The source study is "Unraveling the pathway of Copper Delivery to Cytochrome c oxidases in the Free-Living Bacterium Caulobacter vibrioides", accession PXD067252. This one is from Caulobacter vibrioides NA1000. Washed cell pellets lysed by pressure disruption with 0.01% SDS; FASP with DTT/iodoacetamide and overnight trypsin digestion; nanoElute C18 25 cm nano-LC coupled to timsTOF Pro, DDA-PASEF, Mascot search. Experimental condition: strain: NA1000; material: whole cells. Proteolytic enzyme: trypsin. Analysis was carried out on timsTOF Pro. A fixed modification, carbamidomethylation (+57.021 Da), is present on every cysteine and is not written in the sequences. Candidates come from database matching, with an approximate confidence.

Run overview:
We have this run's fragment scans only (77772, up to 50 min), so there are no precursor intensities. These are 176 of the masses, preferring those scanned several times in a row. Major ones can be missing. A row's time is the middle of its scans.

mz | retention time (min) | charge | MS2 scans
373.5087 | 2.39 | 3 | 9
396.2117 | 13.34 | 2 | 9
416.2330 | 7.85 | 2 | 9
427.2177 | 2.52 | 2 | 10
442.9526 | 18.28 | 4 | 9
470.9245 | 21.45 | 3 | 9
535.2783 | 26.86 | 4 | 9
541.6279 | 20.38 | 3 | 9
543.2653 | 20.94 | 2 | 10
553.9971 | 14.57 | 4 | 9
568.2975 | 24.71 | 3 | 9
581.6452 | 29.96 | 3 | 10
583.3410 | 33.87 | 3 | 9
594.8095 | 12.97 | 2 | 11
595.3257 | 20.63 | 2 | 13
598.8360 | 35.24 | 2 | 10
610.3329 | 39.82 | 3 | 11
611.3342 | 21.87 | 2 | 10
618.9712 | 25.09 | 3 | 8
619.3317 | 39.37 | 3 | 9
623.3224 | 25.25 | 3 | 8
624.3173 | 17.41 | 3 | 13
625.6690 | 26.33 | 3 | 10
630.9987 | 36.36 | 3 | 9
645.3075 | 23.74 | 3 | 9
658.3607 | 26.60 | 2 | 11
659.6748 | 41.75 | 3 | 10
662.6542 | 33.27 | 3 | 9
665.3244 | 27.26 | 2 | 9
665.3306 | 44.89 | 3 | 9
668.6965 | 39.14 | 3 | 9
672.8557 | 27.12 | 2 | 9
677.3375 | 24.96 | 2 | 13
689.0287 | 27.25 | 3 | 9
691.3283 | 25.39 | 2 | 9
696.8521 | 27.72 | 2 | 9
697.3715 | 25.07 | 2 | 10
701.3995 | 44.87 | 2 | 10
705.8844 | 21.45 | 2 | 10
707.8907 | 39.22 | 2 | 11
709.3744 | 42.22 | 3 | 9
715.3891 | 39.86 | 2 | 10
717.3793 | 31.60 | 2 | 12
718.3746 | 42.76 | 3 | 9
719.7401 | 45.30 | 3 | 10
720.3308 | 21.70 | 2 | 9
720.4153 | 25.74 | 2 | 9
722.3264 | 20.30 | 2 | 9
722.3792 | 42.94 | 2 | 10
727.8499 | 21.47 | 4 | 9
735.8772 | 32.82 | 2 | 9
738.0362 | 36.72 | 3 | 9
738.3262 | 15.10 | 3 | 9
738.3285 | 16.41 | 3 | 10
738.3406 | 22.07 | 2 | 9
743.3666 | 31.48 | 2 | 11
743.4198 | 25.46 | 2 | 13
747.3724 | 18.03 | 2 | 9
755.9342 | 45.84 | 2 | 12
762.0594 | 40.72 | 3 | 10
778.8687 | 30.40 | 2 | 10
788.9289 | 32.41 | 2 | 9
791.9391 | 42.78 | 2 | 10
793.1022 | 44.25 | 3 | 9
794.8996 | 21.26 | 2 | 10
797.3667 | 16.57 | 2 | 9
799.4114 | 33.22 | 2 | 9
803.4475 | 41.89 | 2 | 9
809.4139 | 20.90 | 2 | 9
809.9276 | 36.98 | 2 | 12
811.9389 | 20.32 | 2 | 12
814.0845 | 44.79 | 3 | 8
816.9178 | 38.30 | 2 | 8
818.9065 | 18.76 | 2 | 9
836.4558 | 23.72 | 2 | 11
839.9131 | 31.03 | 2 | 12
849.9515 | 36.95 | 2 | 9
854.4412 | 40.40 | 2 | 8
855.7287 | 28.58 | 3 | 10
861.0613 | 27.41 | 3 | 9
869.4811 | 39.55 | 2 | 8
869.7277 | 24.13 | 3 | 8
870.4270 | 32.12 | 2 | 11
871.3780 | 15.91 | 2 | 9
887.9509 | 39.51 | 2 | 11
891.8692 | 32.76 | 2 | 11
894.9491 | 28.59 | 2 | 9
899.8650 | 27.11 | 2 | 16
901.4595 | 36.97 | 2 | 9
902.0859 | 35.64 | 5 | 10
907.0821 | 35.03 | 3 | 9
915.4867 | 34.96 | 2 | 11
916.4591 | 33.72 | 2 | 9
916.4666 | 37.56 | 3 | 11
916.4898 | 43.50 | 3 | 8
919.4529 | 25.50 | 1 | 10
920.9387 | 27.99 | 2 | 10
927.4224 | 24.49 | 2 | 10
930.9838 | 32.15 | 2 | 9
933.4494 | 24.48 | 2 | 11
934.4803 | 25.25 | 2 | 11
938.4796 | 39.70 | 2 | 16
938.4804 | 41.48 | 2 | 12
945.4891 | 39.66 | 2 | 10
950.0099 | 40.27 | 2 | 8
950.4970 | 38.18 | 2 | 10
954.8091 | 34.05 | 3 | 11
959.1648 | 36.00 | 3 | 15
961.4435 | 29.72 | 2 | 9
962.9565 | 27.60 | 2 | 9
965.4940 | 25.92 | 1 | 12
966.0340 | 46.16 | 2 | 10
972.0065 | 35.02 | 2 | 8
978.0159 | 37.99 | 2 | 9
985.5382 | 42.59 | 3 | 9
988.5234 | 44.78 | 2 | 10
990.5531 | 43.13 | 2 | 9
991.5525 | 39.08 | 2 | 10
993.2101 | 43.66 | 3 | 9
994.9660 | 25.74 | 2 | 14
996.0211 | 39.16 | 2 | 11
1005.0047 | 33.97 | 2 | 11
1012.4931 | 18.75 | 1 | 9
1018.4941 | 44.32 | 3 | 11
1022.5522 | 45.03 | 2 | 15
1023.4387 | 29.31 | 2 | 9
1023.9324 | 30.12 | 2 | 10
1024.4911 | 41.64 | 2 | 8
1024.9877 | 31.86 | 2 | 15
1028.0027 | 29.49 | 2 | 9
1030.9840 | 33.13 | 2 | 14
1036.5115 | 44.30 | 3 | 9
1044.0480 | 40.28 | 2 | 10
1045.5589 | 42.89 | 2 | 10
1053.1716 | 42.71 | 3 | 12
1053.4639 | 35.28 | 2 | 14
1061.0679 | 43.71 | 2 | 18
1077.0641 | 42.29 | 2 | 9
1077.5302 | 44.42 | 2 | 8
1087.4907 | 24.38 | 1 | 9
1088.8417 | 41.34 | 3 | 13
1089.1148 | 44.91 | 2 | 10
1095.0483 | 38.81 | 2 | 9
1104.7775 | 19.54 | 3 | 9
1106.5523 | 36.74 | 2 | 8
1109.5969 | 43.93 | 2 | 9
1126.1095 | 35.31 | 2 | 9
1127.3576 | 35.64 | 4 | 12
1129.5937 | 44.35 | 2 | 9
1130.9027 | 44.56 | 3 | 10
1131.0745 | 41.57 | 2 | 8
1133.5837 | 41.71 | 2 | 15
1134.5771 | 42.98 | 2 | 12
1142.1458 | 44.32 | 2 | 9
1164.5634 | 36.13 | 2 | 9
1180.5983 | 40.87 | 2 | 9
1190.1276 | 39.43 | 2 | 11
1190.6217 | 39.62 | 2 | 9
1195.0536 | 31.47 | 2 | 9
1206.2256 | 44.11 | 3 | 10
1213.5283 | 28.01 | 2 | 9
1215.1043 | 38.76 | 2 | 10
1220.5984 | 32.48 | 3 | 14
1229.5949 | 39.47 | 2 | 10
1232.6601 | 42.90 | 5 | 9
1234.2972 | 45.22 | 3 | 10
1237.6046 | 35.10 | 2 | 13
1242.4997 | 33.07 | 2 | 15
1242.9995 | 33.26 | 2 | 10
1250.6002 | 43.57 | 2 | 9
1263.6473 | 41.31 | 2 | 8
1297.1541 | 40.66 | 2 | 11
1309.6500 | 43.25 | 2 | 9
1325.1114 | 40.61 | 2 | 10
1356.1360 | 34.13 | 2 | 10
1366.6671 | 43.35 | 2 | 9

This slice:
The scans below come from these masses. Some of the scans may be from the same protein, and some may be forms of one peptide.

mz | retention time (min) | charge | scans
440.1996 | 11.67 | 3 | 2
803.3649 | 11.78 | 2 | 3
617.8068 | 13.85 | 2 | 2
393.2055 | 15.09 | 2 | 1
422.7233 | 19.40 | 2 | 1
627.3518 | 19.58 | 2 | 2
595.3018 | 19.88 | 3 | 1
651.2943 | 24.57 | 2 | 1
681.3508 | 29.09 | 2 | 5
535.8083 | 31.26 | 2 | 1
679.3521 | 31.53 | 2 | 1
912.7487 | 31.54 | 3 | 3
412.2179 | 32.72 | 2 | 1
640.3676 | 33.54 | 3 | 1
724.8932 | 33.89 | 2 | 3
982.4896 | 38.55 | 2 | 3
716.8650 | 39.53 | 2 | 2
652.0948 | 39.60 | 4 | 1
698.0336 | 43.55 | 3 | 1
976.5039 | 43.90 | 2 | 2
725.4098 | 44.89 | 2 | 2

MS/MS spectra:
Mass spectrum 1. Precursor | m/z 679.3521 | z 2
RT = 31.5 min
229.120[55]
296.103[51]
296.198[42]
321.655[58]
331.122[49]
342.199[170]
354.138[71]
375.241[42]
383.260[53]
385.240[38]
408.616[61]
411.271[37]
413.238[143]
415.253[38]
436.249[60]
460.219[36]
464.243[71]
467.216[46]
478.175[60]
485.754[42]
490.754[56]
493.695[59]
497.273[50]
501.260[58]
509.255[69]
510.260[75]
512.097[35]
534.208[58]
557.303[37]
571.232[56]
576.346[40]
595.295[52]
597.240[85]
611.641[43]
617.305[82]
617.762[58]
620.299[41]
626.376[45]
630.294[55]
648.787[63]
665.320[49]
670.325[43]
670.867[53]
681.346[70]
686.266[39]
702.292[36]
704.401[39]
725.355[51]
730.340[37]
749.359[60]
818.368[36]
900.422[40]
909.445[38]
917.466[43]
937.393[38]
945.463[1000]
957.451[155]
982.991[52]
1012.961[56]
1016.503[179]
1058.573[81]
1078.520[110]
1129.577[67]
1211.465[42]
Ions assigned:
| m/z | ion |
|---|---|
| 229.12 | b2 |
| 342.20 | b3 |
| 375.24 | y3 |
| 413.24 | b4 |
| 571.23 | int PTQED |
| 730.34 | y6-NH3 |
| 945.46 | y8 |
| 1016.50 | y9 |
| 1078.52 | b10-H2O |
| 1129.58 | y10 |
Suggested sequence: LDIAPTQEDLSR (0.90)

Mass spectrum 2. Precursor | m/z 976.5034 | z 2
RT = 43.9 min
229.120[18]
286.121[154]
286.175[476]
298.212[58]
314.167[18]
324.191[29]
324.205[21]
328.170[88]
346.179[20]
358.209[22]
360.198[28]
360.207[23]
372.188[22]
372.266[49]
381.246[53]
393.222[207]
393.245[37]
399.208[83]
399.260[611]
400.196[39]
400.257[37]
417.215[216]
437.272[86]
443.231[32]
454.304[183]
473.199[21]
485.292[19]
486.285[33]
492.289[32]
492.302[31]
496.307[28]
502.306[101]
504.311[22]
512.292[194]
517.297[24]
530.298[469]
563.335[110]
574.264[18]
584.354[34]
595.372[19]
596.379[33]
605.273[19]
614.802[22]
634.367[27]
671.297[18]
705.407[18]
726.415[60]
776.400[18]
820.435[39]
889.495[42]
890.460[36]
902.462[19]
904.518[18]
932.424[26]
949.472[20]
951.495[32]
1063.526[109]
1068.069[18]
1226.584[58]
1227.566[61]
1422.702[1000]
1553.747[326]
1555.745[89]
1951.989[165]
Ions assigned:
| m/z | ion |
|---|---|
| 286.18 | b3 |
| 298.21 | int AIL |
| 328.17 | int MPV |
| 381.25 | b4-H2O |
| 393.22 | y3 |
| 399.26 | b4 |
| 492.29 | y4 |
| 502.31 | a5 |
| 512.29 | b5-H2O |
| 530.30 | b5 |
| 563.34 | y5 |
| 605.27 | y11-NH3^2+ |
| 634.37 | y6 |
| 705.41 | y7 |
| 726.42 | b7 |
| 820.44 | y8 |
| 889.50 | b8 |
| 890.46 | y16^2+ |
| 949.47 | y9 |
| 1063.53 | y10 |
| 1226.58 | y11 |
| 1422.70 | y13 |
| 1553.75 | y14 |
| 1951.99 | precursor |
Suggested sequence: TAILMPVYNEDAAAVFAR (0.99)

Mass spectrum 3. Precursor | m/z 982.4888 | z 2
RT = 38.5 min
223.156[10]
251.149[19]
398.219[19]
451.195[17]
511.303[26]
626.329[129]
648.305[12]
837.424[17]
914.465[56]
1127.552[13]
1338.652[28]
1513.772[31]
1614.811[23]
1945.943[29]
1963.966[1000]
Ions assigned:
| m/z | ion |
|---|---|
| 223.16 | a2 |
| 251.15 | b2 |
| 398.22 | b3 |
| 511.30 | b4 |
| 626.33 | b5 |
| 648.31 | y5 |
| 837.42 | b7 |
| 1127.55 | y10 |
| 1338.65 | y12 |
| 1963.97 | precursor |
Suggested sequence: HIFLDPNPDPAVSWAER (0.90)

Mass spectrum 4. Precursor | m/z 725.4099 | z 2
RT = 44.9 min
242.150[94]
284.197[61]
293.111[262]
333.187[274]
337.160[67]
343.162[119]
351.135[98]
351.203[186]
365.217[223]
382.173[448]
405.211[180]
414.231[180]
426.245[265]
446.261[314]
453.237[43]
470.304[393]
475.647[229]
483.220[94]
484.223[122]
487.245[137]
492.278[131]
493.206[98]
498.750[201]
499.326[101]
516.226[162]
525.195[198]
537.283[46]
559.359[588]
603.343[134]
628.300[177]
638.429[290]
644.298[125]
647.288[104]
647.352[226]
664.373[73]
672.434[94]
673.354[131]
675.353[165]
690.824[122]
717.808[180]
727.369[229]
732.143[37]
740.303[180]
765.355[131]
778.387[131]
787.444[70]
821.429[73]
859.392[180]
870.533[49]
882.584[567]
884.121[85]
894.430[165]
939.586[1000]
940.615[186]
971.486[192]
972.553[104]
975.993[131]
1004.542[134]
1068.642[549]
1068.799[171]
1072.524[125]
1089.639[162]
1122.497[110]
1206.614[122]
Ions assigned:
| m/z | ion |
|---|---|
| 333.19 | y3 |
| 382.17 | b3 |
| 470.30 | y9^2+ |
| 493.21 | b4-H2O |
| 559.36 | y5 |
| 647.29 | b6-H2O |
| 672.43 | y6 |
| 778.39 | b7 |
| 882.58 | y8 |
| 939.59 | y9 |
| 1004.54 | b9 |
| 1068.64 | y10 |
Suggested sequence: AFYEGPILILSAR (0.99)

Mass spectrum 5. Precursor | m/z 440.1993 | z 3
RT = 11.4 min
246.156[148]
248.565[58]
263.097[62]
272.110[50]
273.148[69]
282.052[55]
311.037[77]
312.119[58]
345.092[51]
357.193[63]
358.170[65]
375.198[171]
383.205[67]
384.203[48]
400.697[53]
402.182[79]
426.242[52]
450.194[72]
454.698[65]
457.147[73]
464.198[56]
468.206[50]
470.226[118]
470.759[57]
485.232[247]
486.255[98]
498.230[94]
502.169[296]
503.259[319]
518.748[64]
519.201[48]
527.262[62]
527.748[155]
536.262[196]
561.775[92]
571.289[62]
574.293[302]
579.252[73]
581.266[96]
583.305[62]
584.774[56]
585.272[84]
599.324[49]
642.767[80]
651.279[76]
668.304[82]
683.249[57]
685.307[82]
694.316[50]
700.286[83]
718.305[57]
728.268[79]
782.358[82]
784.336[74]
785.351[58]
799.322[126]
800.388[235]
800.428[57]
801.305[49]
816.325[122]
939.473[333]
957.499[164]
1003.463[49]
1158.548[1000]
Ions assigned:
| m/z | ion |
|---|---|
| 246.16 | y2 |
| 358.17 | y3-NH3 |
| 375.20 | y3 |
| 383.21 | int RPE |
| 400.70 | y7^2+ |
| 498.23 | int DRPE |
| 502.17 | b4-NH3 |
| 503.26 | y4 |
| 519.20 | b4 |
| 527.26 | y9-H2O^2+ |
| 527.75 | y9-NH3^2+ |
| 536.26 | y9^2+ |
| 574.29 | y5 |
| 728.27 | b6-NH3 |
| 800.39 | y7 |
| 816.33 | b7 |
| 1158.55 | y10 |
Suggested sequence: CSDRPEAQEAR (0.99)

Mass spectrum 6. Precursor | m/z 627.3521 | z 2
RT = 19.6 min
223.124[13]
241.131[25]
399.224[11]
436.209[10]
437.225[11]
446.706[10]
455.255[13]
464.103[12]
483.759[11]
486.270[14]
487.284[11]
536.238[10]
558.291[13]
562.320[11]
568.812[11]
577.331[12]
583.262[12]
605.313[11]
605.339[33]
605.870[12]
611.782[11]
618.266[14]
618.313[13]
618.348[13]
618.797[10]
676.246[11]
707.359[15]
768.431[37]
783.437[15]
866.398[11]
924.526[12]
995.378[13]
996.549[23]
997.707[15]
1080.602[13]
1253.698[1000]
Ions assigned:
| m/z | ion |
|---|---|
| 241.13 | b2-NH3 |
| 486.27 | b4 |
| 558.29 | y5 |
| 618.35 | precursor-H2O^2+ |
| 768.43 | y7 |
| 783.44 | b7 |
| 996.55 | y9 |
| 1253.70 | precursor |
Suggested sequence: TRVEPLSPAQR (0.90)

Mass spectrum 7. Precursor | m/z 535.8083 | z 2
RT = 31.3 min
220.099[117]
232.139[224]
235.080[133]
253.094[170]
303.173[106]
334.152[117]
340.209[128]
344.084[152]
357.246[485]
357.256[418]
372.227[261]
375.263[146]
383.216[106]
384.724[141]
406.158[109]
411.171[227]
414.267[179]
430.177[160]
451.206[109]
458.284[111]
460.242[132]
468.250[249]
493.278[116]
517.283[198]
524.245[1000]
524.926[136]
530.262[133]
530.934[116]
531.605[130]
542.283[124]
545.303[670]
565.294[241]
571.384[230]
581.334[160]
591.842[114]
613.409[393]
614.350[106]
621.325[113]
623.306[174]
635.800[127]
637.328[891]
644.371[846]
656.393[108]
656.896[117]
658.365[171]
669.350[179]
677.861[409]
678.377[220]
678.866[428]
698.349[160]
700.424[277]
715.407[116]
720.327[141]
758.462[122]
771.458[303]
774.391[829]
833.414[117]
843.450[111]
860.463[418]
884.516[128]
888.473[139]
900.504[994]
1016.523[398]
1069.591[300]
Ions assigned:
| m/z | ion |
|---|---|
| 357.25 | y3 |
| 571.38 | y5 |
| 700.42 | y6 |
| 771.46 | y7 |
| 900.50 | y8 |
Suggested sequence: AVEAELTPLK (0.90)
Probable second peptide in the scan: DHPQIEIHIYEGR (3+), giving y2 232.14, b2 253.09, y4 524.25, y5 637.33, b6 720.33, y6 774.39, b7 833.41, y8 1016.52

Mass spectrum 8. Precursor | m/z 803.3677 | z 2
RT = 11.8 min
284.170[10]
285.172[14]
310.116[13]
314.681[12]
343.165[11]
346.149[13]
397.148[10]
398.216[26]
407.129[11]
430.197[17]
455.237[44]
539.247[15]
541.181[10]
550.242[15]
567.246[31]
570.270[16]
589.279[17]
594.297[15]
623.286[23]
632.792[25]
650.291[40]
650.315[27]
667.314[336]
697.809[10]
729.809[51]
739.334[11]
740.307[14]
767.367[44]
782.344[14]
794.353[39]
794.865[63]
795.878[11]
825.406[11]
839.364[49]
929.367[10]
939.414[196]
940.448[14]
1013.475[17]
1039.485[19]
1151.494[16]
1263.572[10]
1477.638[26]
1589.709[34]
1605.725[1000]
Ions assigned:
| m/z | ion |
|---|---|
| 767.37 | b8 |
| 794.35 | precursor-H2O^2+ |
| 794.87 | precursor-NH3^2+ |
| 839.36 | y6 |
| 1605.73 | precursor |
Suggested sequence: HSLGDVTGAYWDER (0.60)

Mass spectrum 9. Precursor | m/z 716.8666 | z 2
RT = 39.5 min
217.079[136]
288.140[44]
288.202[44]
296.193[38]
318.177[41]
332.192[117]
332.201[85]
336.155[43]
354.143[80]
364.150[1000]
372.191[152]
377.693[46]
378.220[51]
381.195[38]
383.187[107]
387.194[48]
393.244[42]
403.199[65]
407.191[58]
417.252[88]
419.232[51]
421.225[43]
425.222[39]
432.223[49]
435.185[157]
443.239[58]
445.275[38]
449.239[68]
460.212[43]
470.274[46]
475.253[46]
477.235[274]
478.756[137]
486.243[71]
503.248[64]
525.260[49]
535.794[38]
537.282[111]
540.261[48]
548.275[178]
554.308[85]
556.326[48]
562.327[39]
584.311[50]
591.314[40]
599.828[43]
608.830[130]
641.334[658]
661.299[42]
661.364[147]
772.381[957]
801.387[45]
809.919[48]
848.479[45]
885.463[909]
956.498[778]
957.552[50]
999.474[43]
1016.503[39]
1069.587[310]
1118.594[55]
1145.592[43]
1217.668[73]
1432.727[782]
Ions assigned:
| m/z | ion |
|---|---|
| 217.08 | b2 |
| 288.20 | y2 |
| 332.20 | int FLA |
| 336.16 | a3 |
| 354.14 | int SHE |
| 364.15 | b3 |
| 377.69 | y6-H2O^2+ |
| 417.25 | y3 |
| 443.24 | y7^2+ |
| 449.24 | a4 |
| 477.24 | b4 |
| 478.76 | y8^2+ |
| 537.28 | y4-NH3 |
| 548.28 | b5 |
| 554.31 | y4 |
| 599.83 | y10-H2O^2+ |
| 608.83 | y10^2+ |
| 641.33 | y5 |
| 661.36 | b6 |
| 772.38 | y6 |
| 885.46 | y7 |
| 956.50 | y8 |
| 1016.50 | b9 |
| 1069.59 | y9 |
| 1432.73 | precursor |
Suggested sequence: SEFLALMSHELR (0.99)

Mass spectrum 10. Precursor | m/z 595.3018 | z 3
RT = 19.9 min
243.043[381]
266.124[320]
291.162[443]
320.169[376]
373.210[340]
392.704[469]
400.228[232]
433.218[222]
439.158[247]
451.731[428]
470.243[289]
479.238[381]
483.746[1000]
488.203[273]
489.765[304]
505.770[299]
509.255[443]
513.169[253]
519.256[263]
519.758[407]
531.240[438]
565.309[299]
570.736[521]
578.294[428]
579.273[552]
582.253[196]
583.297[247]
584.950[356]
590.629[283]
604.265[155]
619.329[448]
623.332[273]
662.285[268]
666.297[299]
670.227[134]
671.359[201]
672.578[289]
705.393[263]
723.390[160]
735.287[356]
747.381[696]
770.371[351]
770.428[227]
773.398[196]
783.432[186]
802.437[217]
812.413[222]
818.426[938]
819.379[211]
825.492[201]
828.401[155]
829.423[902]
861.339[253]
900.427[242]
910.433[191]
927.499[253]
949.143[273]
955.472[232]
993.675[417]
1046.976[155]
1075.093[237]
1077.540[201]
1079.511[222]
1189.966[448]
Ions assigned:
| m/z | ion |
|---|---|
| 483.75 | b10^2+ |
| 519.26 | b11^2+ |
| 583.30 | b12^2+ |
| 619.33 | y5 |
| 671.36 | b7 |
| 747.38 | y6 |
| 812.41 | b9-NH3 |
| 818.43 | y7 |
| 829.42 | b9 |
| 955.47 | y8 |
Suggested sequence: VRDGTAASAHAQLMEAR (0.90)

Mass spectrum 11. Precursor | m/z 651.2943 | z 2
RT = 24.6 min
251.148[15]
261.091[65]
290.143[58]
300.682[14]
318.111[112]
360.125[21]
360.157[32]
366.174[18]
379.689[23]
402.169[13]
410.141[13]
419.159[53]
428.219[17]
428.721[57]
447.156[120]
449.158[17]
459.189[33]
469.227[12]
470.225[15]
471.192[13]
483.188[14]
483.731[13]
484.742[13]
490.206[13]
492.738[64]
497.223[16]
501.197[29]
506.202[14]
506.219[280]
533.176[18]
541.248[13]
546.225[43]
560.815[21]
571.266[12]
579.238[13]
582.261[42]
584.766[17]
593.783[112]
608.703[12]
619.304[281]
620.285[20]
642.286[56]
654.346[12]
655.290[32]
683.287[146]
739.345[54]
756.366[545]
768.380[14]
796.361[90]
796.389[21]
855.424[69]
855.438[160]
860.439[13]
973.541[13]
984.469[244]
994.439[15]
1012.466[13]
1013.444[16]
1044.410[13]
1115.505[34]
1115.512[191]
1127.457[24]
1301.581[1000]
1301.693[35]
Ions assigned:
| m/z | ion |
|---|---|
| 251.15 | int HI |
| 261.09 | int ME |
| 290.14 | y2 |
| 318.11 | b3 |
| 360.16 | int MEV |
| 366.17 | int EVH |
| 402.17 | y3-NH3 |
| 419.16 | a4 |
| 428.22 | y7^2+ |
| 447.16 | b4 |
| 483.73 | y8-H2O^2+ |
| 492.74 | y8^2+ |
| 506.22 | y4 |
| 546.23 | b5 |
| 584.77 | y10-H2O^2+ |
| 593.78 | y10^2+ |
| 619.30 | y5 |
| 642.29 | precursor-H2O^2+ |
| 655.29 | a6 |
| 683.29 | b6 |
| 739.35 | y6-NH3 |
| 756.37 | y6 |
| 796.36 | b7 |
| 855.44 | y7 |
| 984.47 | y8 |
| 994.44 | b9-H2O |
| 1115.51 | y9 |
| 1127.46 | b10 |
| 1301.58 | precursor |
Suggested sequence: DAMEVHISEDR (0.99)

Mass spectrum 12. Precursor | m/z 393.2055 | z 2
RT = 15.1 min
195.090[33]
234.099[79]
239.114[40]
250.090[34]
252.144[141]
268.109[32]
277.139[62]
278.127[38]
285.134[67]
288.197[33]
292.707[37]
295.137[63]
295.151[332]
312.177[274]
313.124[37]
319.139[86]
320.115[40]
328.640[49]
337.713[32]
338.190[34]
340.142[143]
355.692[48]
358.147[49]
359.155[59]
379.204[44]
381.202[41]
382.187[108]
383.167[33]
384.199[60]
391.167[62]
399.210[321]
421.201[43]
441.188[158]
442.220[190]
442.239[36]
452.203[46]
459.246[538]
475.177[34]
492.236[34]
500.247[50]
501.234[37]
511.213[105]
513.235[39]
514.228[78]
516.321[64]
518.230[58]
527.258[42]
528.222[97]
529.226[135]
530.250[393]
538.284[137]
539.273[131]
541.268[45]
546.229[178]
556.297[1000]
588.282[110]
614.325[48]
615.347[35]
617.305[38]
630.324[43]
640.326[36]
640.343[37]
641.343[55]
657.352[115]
Ions assigned:
| m/z | ion |
|---|---|
| 285.13 | int FH |
| 295.15 | y2-NH3 |
| 312.18 | y2 |
| 355.69 | y6-H2O^2+ |
| 382.19 | int PFH |
| 384.20 | precursor-H2O^2+ |
| 442.22 | y3-NH3 |
| 459.25 | y3 |
| 539.27 | y4-NH3 |
| 556.30 | y4 |
| 640.33 | y5-NH3 |
| 657.35 | y5 |
Suggested sequence: GATPFHR (0.98)

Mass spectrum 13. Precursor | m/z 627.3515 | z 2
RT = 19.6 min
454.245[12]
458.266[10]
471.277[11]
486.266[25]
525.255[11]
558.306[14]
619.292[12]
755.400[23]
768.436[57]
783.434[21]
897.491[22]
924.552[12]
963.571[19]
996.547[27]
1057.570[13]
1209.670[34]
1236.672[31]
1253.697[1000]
The same precursor as scan 6 and at about the same time. Recurring here: that scan's b4, b7, y7 and y9.
Ions assigned:
| m/z | ion |
|---|---|
| 454.25 | y4-NH3 |
| 471.28 | y4 |
| 486.27 | b4 |
| 558.31 | y5 |
| 768.44 | y7 |
| 783.43 | b7 |
| 897.49 | y8 |
| 996.55 | y9 |
| 1253.70 | precursor |
Suggested sequence: TRVEPLSPAQR (0.90)

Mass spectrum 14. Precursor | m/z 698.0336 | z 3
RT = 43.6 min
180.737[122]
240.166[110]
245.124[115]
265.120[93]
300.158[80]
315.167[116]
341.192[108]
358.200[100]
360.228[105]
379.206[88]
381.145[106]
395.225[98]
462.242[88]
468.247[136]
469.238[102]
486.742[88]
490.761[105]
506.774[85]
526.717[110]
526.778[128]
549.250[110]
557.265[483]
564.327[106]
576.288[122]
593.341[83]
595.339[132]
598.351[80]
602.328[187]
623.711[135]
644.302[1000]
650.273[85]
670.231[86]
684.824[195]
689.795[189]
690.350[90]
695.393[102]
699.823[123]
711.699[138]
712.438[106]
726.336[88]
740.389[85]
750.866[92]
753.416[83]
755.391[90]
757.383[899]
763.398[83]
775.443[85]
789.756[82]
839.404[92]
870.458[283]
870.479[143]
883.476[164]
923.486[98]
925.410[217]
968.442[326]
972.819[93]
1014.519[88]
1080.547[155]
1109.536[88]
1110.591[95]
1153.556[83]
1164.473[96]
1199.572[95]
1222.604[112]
Ions assigned:
| m/z | ion |
|---|---|
| 341.19 | y3 |
| 462.24 | y9-H2O^2+ |
| 506.77 | y10^2+ |
| 557.27 | y5 |
| 576.29 | b10^2+ |
| 644.30 | y6 |
| 750.87 | y14^2+ |
| 757.38 | y7 |
| 870.46 | y8 |
| 923.49 | y9-H2O |
| 1080.55 | b9 |
| 1222.60 | b11 |
Suggested sequence: LLEVHMDELAALLSSEHGK (0.90)

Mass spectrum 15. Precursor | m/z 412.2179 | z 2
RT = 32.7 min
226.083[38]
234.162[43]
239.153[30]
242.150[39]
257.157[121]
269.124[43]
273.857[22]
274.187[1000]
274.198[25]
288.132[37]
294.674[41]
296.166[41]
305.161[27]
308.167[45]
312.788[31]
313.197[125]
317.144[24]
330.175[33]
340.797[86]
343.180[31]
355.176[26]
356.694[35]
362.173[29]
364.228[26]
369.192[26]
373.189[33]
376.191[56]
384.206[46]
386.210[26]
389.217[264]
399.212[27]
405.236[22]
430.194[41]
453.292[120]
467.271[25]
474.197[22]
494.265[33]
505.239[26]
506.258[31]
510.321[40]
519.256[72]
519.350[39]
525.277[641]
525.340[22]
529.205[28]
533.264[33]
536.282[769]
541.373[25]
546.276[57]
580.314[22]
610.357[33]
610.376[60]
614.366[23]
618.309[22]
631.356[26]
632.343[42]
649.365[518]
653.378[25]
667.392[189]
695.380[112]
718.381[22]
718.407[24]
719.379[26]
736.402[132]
Ions assigned:
| m/z | ion |
|---|---|
| 257.16 | y2-NH3 |
| 274.19 | y2 |
| 362.17 | int FDV |
| 389.22 | y3 |
| 519.26 | y4-NH3 |
| 536.28 | y4 |
| 631.36 | y5-H2O |
| 632.34 | y5-NH3 |
| 649.37 | y5 |
| 718.38 | y6-H2O |
| 719.38 | y6-NH3 |
| 736.40 | y6 |
Suggested sequence: SSLFDVR (0.99)

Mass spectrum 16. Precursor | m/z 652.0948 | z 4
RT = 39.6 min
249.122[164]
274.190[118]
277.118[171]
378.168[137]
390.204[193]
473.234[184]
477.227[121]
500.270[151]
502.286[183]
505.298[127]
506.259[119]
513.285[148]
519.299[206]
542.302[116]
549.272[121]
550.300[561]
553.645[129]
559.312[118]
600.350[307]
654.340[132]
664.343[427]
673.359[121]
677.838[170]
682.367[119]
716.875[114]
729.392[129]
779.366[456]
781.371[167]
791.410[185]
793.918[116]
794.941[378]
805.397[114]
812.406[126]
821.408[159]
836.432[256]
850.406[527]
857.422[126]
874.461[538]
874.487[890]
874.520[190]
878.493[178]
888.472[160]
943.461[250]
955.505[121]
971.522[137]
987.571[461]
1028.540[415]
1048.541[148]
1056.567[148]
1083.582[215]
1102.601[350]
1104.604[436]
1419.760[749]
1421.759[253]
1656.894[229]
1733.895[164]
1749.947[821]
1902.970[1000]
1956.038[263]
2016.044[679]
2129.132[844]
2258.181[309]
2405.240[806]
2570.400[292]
Ions assigned:
| m/z | ion |
|---|---|
| 274.19 | y2 |
| 378.17 | int TFE |
| 390.20 | int FEI |
| 477.23 | b4 |
| 550.30 | y4 |
| 664.34 | y5 |
| 779.37 | y6 |
| 850.41 | y7 |
| 878.49 | b16^2+ |
| 943.46 | y17-NH3^2+ |
| 971.52 | b18^2+ |
| 1028.54 | b19^2+ |
| 1056.57 | y19-NH3^2+ |
| 1656.89 | b15 |
| 1902.97 | y17 |
| 2016.04 | y18 |
| 2129.13 | y19 |
| 2258.18 | y20 |
| 2405.24 | y21 |
Suggested sequence: VTFEILEADKRPVSAVADNFEVR (0.99)

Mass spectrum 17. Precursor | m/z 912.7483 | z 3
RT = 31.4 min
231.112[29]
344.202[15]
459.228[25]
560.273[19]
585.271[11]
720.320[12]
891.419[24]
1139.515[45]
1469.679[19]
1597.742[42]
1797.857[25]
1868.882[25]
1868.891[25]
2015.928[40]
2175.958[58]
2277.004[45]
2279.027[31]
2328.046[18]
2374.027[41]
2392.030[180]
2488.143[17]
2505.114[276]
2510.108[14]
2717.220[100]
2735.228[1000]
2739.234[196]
Ions assigned: no assignments
Suggested sequence: none found
Some peaks fit a peptide that may have been co-isolated: MVLDTCM(ox)ATVGAVSNPDHM(ox)NQNLGK (3+), giving b3 344.20, b4 459.23, b5 560.27, y13 1469.68, y15 1597.74, y17 1797.86, y18 1868.89, y19 2015.93, y20 2175.96, y21 2277.00, y22 2392.03, y23 2505.11

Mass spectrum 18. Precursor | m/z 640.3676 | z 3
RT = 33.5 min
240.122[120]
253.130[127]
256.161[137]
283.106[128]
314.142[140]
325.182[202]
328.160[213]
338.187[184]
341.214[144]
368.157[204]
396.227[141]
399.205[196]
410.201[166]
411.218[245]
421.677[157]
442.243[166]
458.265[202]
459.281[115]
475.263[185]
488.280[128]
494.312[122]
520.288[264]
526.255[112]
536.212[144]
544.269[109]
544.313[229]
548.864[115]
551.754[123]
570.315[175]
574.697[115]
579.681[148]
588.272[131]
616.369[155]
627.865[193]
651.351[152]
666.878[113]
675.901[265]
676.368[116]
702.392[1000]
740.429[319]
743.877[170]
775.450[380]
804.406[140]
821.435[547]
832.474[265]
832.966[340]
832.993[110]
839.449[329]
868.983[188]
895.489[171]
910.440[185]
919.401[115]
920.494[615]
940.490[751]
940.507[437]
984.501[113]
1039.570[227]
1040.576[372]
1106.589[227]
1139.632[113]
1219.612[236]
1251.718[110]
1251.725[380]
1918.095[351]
Ions assigned:
| m/z | ion |
|---|---|
| 256.16 | b3 |
| 328.16 | int AANA |
| 411.22 | y8-H2O^2+ |
| 520.29 | y10^2+ |
| 544.31 | y5 |
| 651.35 | b7-NH3 |
| 675.90 | y13^2+ |
| 702.39 | y7 |
| 775.45 | y15^2+ |
| 821.44 | y8-H2O |
| 832.47 | y16^2+ |
| 839.45 | y8 |
| 940.49 | y9 |
| 1039.57 | y10 |
| 1251.72 | y12 |
Suggested sequence: LAANAQVLVVTHSAQVAAR (0.99)

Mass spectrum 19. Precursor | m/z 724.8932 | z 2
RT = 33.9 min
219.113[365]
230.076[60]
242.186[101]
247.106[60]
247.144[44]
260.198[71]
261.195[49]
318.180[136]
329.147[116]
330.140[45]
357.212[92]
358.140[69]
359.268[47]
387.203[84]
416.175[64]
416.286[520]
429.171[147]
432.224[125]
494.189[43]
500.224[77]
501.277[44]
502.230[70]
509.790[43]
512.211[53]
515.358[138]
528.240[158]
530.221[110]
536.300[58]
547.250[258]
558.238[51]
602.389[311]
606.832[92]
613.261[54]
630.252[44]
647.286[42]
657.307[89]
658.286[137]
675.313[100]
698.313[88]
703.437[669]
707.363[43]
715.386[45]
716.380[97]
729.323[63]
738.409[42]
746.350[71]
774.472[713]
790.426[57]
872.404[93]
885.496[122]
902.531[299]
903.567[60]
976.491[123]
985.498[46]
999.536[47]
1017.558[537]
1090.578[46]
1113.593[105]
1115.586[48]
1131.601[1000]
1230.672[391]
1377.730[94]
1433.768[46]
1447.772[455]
Ions assigned:
| m/z | ion |
|---|---|
| 219.11 | b2 |
| 230.08 | int ND |
| 242.19 | y2-H2O |
| 247.14 | int FV |
| 260.20 | y2 |
| 318.18 | b3 |
| 329.15 | int VND |
| 359.27 | y3 |
| 416.18 | int DQAT |
| 416.29 | y4 |
| 429.17 | int NDQA |
| 432.22 | b4 |
| 515.36 | y5 |
| 530.22 | b5-NH3 |
| 547.25 | b5 |
| 602.39 | y6 |
| 606.83 | y12-H2O^2+ |
| 657.31 | b6-H2O |
| 658.29 | b6-NH3 |
| 675.31 | b6 |
| 703.44 | y7 |
| 716.38 | precursor-NH3^2+ |
| 729.32 | b7-NH3 |
| 746.35 | b7 |
| 774.47 | y8 |
| 885.50 | y9-NH3 |
| 902.53 | y9 |
| 999.54 | y10-H2O |
| 1017.56 | y10 |
| 1113.59 | y11-H2O |
| 1131.60 | y11 |
| 1230.67 | y12 |
| 1377.73 | y13 |
Suggested sequence: AFVNDQATSVGVLK (0.99)

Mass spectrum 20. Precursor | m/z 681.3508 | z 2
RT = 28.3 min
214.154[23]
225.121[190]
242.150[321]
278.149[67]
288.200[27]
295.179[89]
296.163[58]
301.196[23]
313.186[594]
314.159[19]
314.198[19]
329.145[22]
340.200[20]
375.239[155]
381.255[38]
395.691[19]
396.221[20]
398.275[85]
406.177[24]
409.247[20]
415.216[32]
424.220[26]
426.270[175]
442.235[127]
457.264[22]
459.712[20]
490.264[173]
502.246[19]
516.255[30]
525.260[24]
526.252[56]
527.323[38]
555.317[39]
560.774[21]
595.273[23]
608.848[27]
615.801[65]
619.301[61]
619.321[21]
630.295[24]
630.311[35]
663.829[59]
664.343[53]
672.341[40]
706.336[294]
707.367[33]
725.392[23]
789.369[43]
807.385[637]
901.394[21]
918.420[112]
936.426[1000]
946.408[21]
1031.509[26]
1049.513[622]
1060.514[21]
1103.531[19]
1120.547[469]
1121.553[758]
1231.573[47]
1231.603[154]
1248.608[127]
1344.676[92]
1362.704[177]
Ions assigned:
| m/z | ion |
|---|---|
| 214.15 | a2 |
| 225.12 | b2-NH3 |
| 242.15 | b2 |
| 288.20 | y2 |
| 295.18 | b3-H2O |
| 296.16 | b3-NH3 |
| 313.19 | b3 |
| 375.24 | y3 |
| 398.28 | a4 |
| 409.25 | b4-NH3 |
| 415.22 | int AIET |
| 426.27 | b4 |
| 459.71 | y8-H2O^2+ |
| 490.26 | y4 |
| 516.26 | y9-H2O^2+ |
| 525.26 | y9^2+ |
| 527.32 | a5 |
| 555.32 | b5 |
| 560.77 | y10^2+ |
| 615.80 | y11-H2O^2+ |
| 619.30 | y5 |
| 672.34 | precursor-H2O^2+ |
| 706.34 | y6 |
| 725.39 | b7-H2O |
| 789.37 | y7-H2O |
| 807.39 | y7 |
| 918.42 | y8-H2O |
| 936.43 | y8 |
| 1031.51 | y9-H2O |
| 1049.51 | y9 |
| 1103.53 | y10-NH3 |
| 1120.55 | y10 |
| 1231.57 | y11-NH3 |
| 1248.61 | y11 |
Suggested sequence: LQAIETSEDSLR (0.99)

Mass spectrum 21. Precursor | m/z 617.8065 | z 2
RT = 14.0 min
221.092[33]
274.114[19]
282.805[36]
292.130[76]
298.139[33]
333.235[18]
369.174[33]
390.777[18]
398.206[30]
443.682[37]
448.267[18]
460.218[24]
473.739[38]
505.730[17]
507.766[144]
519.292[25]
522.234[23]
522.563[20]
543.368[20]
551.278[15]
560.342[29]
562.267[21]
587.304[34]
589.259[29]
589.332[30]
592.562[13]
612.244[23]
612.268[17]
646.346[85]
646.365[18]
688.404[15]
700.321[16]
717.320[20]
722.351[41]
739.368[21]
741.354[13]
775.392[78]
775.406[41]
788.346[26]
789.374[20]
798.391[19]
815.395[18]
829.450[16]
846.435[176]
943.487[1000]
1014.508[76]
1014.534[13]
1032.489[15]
Ions assigned:
| m/z | ion |
|---|---|
| 460.22 | b5 |
| 589.26 | b6 |
| 646.35 | y6 |
| 775.39 | y7 |
| 789.37 | b8 |
Suggested sequence: MLSGAEVTEAAR (0.90)

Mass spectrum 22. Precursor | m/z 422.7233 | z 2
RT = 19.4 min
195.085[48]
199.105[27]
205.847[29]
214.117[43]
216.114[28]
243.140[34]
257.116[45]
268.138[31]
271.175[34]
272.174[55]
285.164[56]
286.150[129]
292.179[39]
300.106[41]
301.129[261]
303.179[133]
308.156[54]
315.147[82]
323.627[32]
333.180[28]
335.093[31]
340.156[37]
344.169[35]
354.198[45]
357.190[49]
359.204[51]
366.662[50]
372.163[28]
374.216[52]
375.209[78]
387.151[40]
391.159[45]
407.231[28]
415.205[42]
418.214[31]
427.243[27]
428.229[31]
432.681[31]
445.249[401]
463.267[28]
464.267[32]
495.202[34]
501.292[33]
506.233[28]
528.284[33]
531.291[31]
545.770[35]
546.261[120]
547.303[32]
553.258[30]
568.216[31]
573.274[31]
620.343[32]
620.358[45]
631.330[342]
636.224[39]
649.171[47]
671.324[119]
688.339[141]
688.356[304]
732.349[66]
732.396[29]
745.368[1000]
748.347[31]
Ions assigned:
| m/z | ion |
|---|---|
| 214.12 | b3 |
| 285.16 | y2-H2O |
| 286.15 | y2-NH3 |
| 301.13 | int GGW |
| 303.18 | y2 |
| 315.15 | int GWA |
| 357.19 | y3-NH3 |
| 372.16 | int GGWA |
| 374.22 | y3 |
| 427.24 | y4-H2O |
| 428.23 | y4-NH3 |
| 445.25 | y4 |
| 631.33 | y5 |
| 671.32 | y6-NH3 |
| 688.36 | y6 |
| 745.37 | y7 |
Suggested sequence: VGGWAAQR (0.99)

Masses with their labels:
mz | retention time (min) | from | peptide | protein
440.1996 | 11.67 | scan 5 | CSDRPEAQEAR | nadK
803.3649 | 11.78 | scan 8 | HSLGDVTGAYWDER (uncertain) | a variant or close relative of xylB, if the peptide is right
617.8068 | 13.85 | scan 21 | MLSGAEVTEAAR | DNA repair protein RecN (A0A0H3C835)
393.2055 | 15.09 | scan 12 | GATPFHR | trmL
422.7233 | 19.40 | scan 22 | VGGWAAQR | opgH
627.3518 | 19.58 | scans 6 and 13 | TRVEPLSPAQR | DNA repair protein RecN (A0A0H3C835)
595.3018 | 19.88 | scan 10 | VRDGTAASAHAQLMEAR | Phosphotransferase family protein (A0A0H3C4Z9)
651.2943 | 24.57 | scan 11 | DAMEVHISEDR | nadK
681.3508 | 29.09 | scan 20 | LQAIETSEDSLR | DNA repair protein RecN (A0A0H3C835)
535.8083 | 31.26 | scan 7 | AVEAELTPLK | DNA repair protein RecN (A0A0H3C835)
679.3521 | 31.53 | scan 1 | LDIAPTQEDLSR | histidine kinase (A0A0H3C5H6)
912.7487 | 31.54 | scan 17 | unlabelled | -
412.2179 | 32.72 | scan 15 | SSLFDVR | opgH
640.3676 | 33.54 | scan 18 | LAANAQVLVVTHSAQVAAR | DNA repair protein RecN (A0A0H3C835)
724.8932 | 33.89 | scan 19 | AFVNDQATSVGVLK | DNA repair protein RecN (A0A0H3C835)
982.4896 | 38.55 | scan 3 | HIFLDPNPDPAVSWAER | gdhZ
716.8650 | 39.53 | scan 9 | SEFLALMSHELR | histidine kinase (A0A0H3C5H6)
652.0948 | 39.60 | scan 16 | VTFEILEADKRPVSAVADNFEVR | nadK
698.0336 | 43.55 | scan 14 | LLEVHMDELAALLSSEHGK | iolA
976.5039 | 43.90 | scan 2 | TAILMPVYNEDAAAVFAR | opgH
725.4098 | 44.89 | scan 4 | AFYEGPILILSAR | kdpE

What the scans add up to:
- Scans 1 and 9: 2 peptides of histidine kinase (CCNA_00760, A0A0H3C5H6). These scans cover residues 202-213 and 267-278 of its 566 residues.
- Scans 2, 15 and 22: 3 peptides of Glucans biosynthesis glucosyltransferase H (opgH, B8GX72). These scans cover residues 5-11, 145-162 and 541-548 of its 663 residues.
- Scans 5, 11 and 16: 3 peptides of NAD kinase (nadK, P58056). These scans cover residues 15-25 and 202-235 of its 260 residues.
- Scans 6, 7, 13, 18, 19, 20 and 21: 6 peptides of DNA repair protein RecN (CCNA_02062, A0A0H3C835). These scans cover residues 108-121, 343-354, 388-397, 493-511, 529-539 and 546-557 of its 568 residues.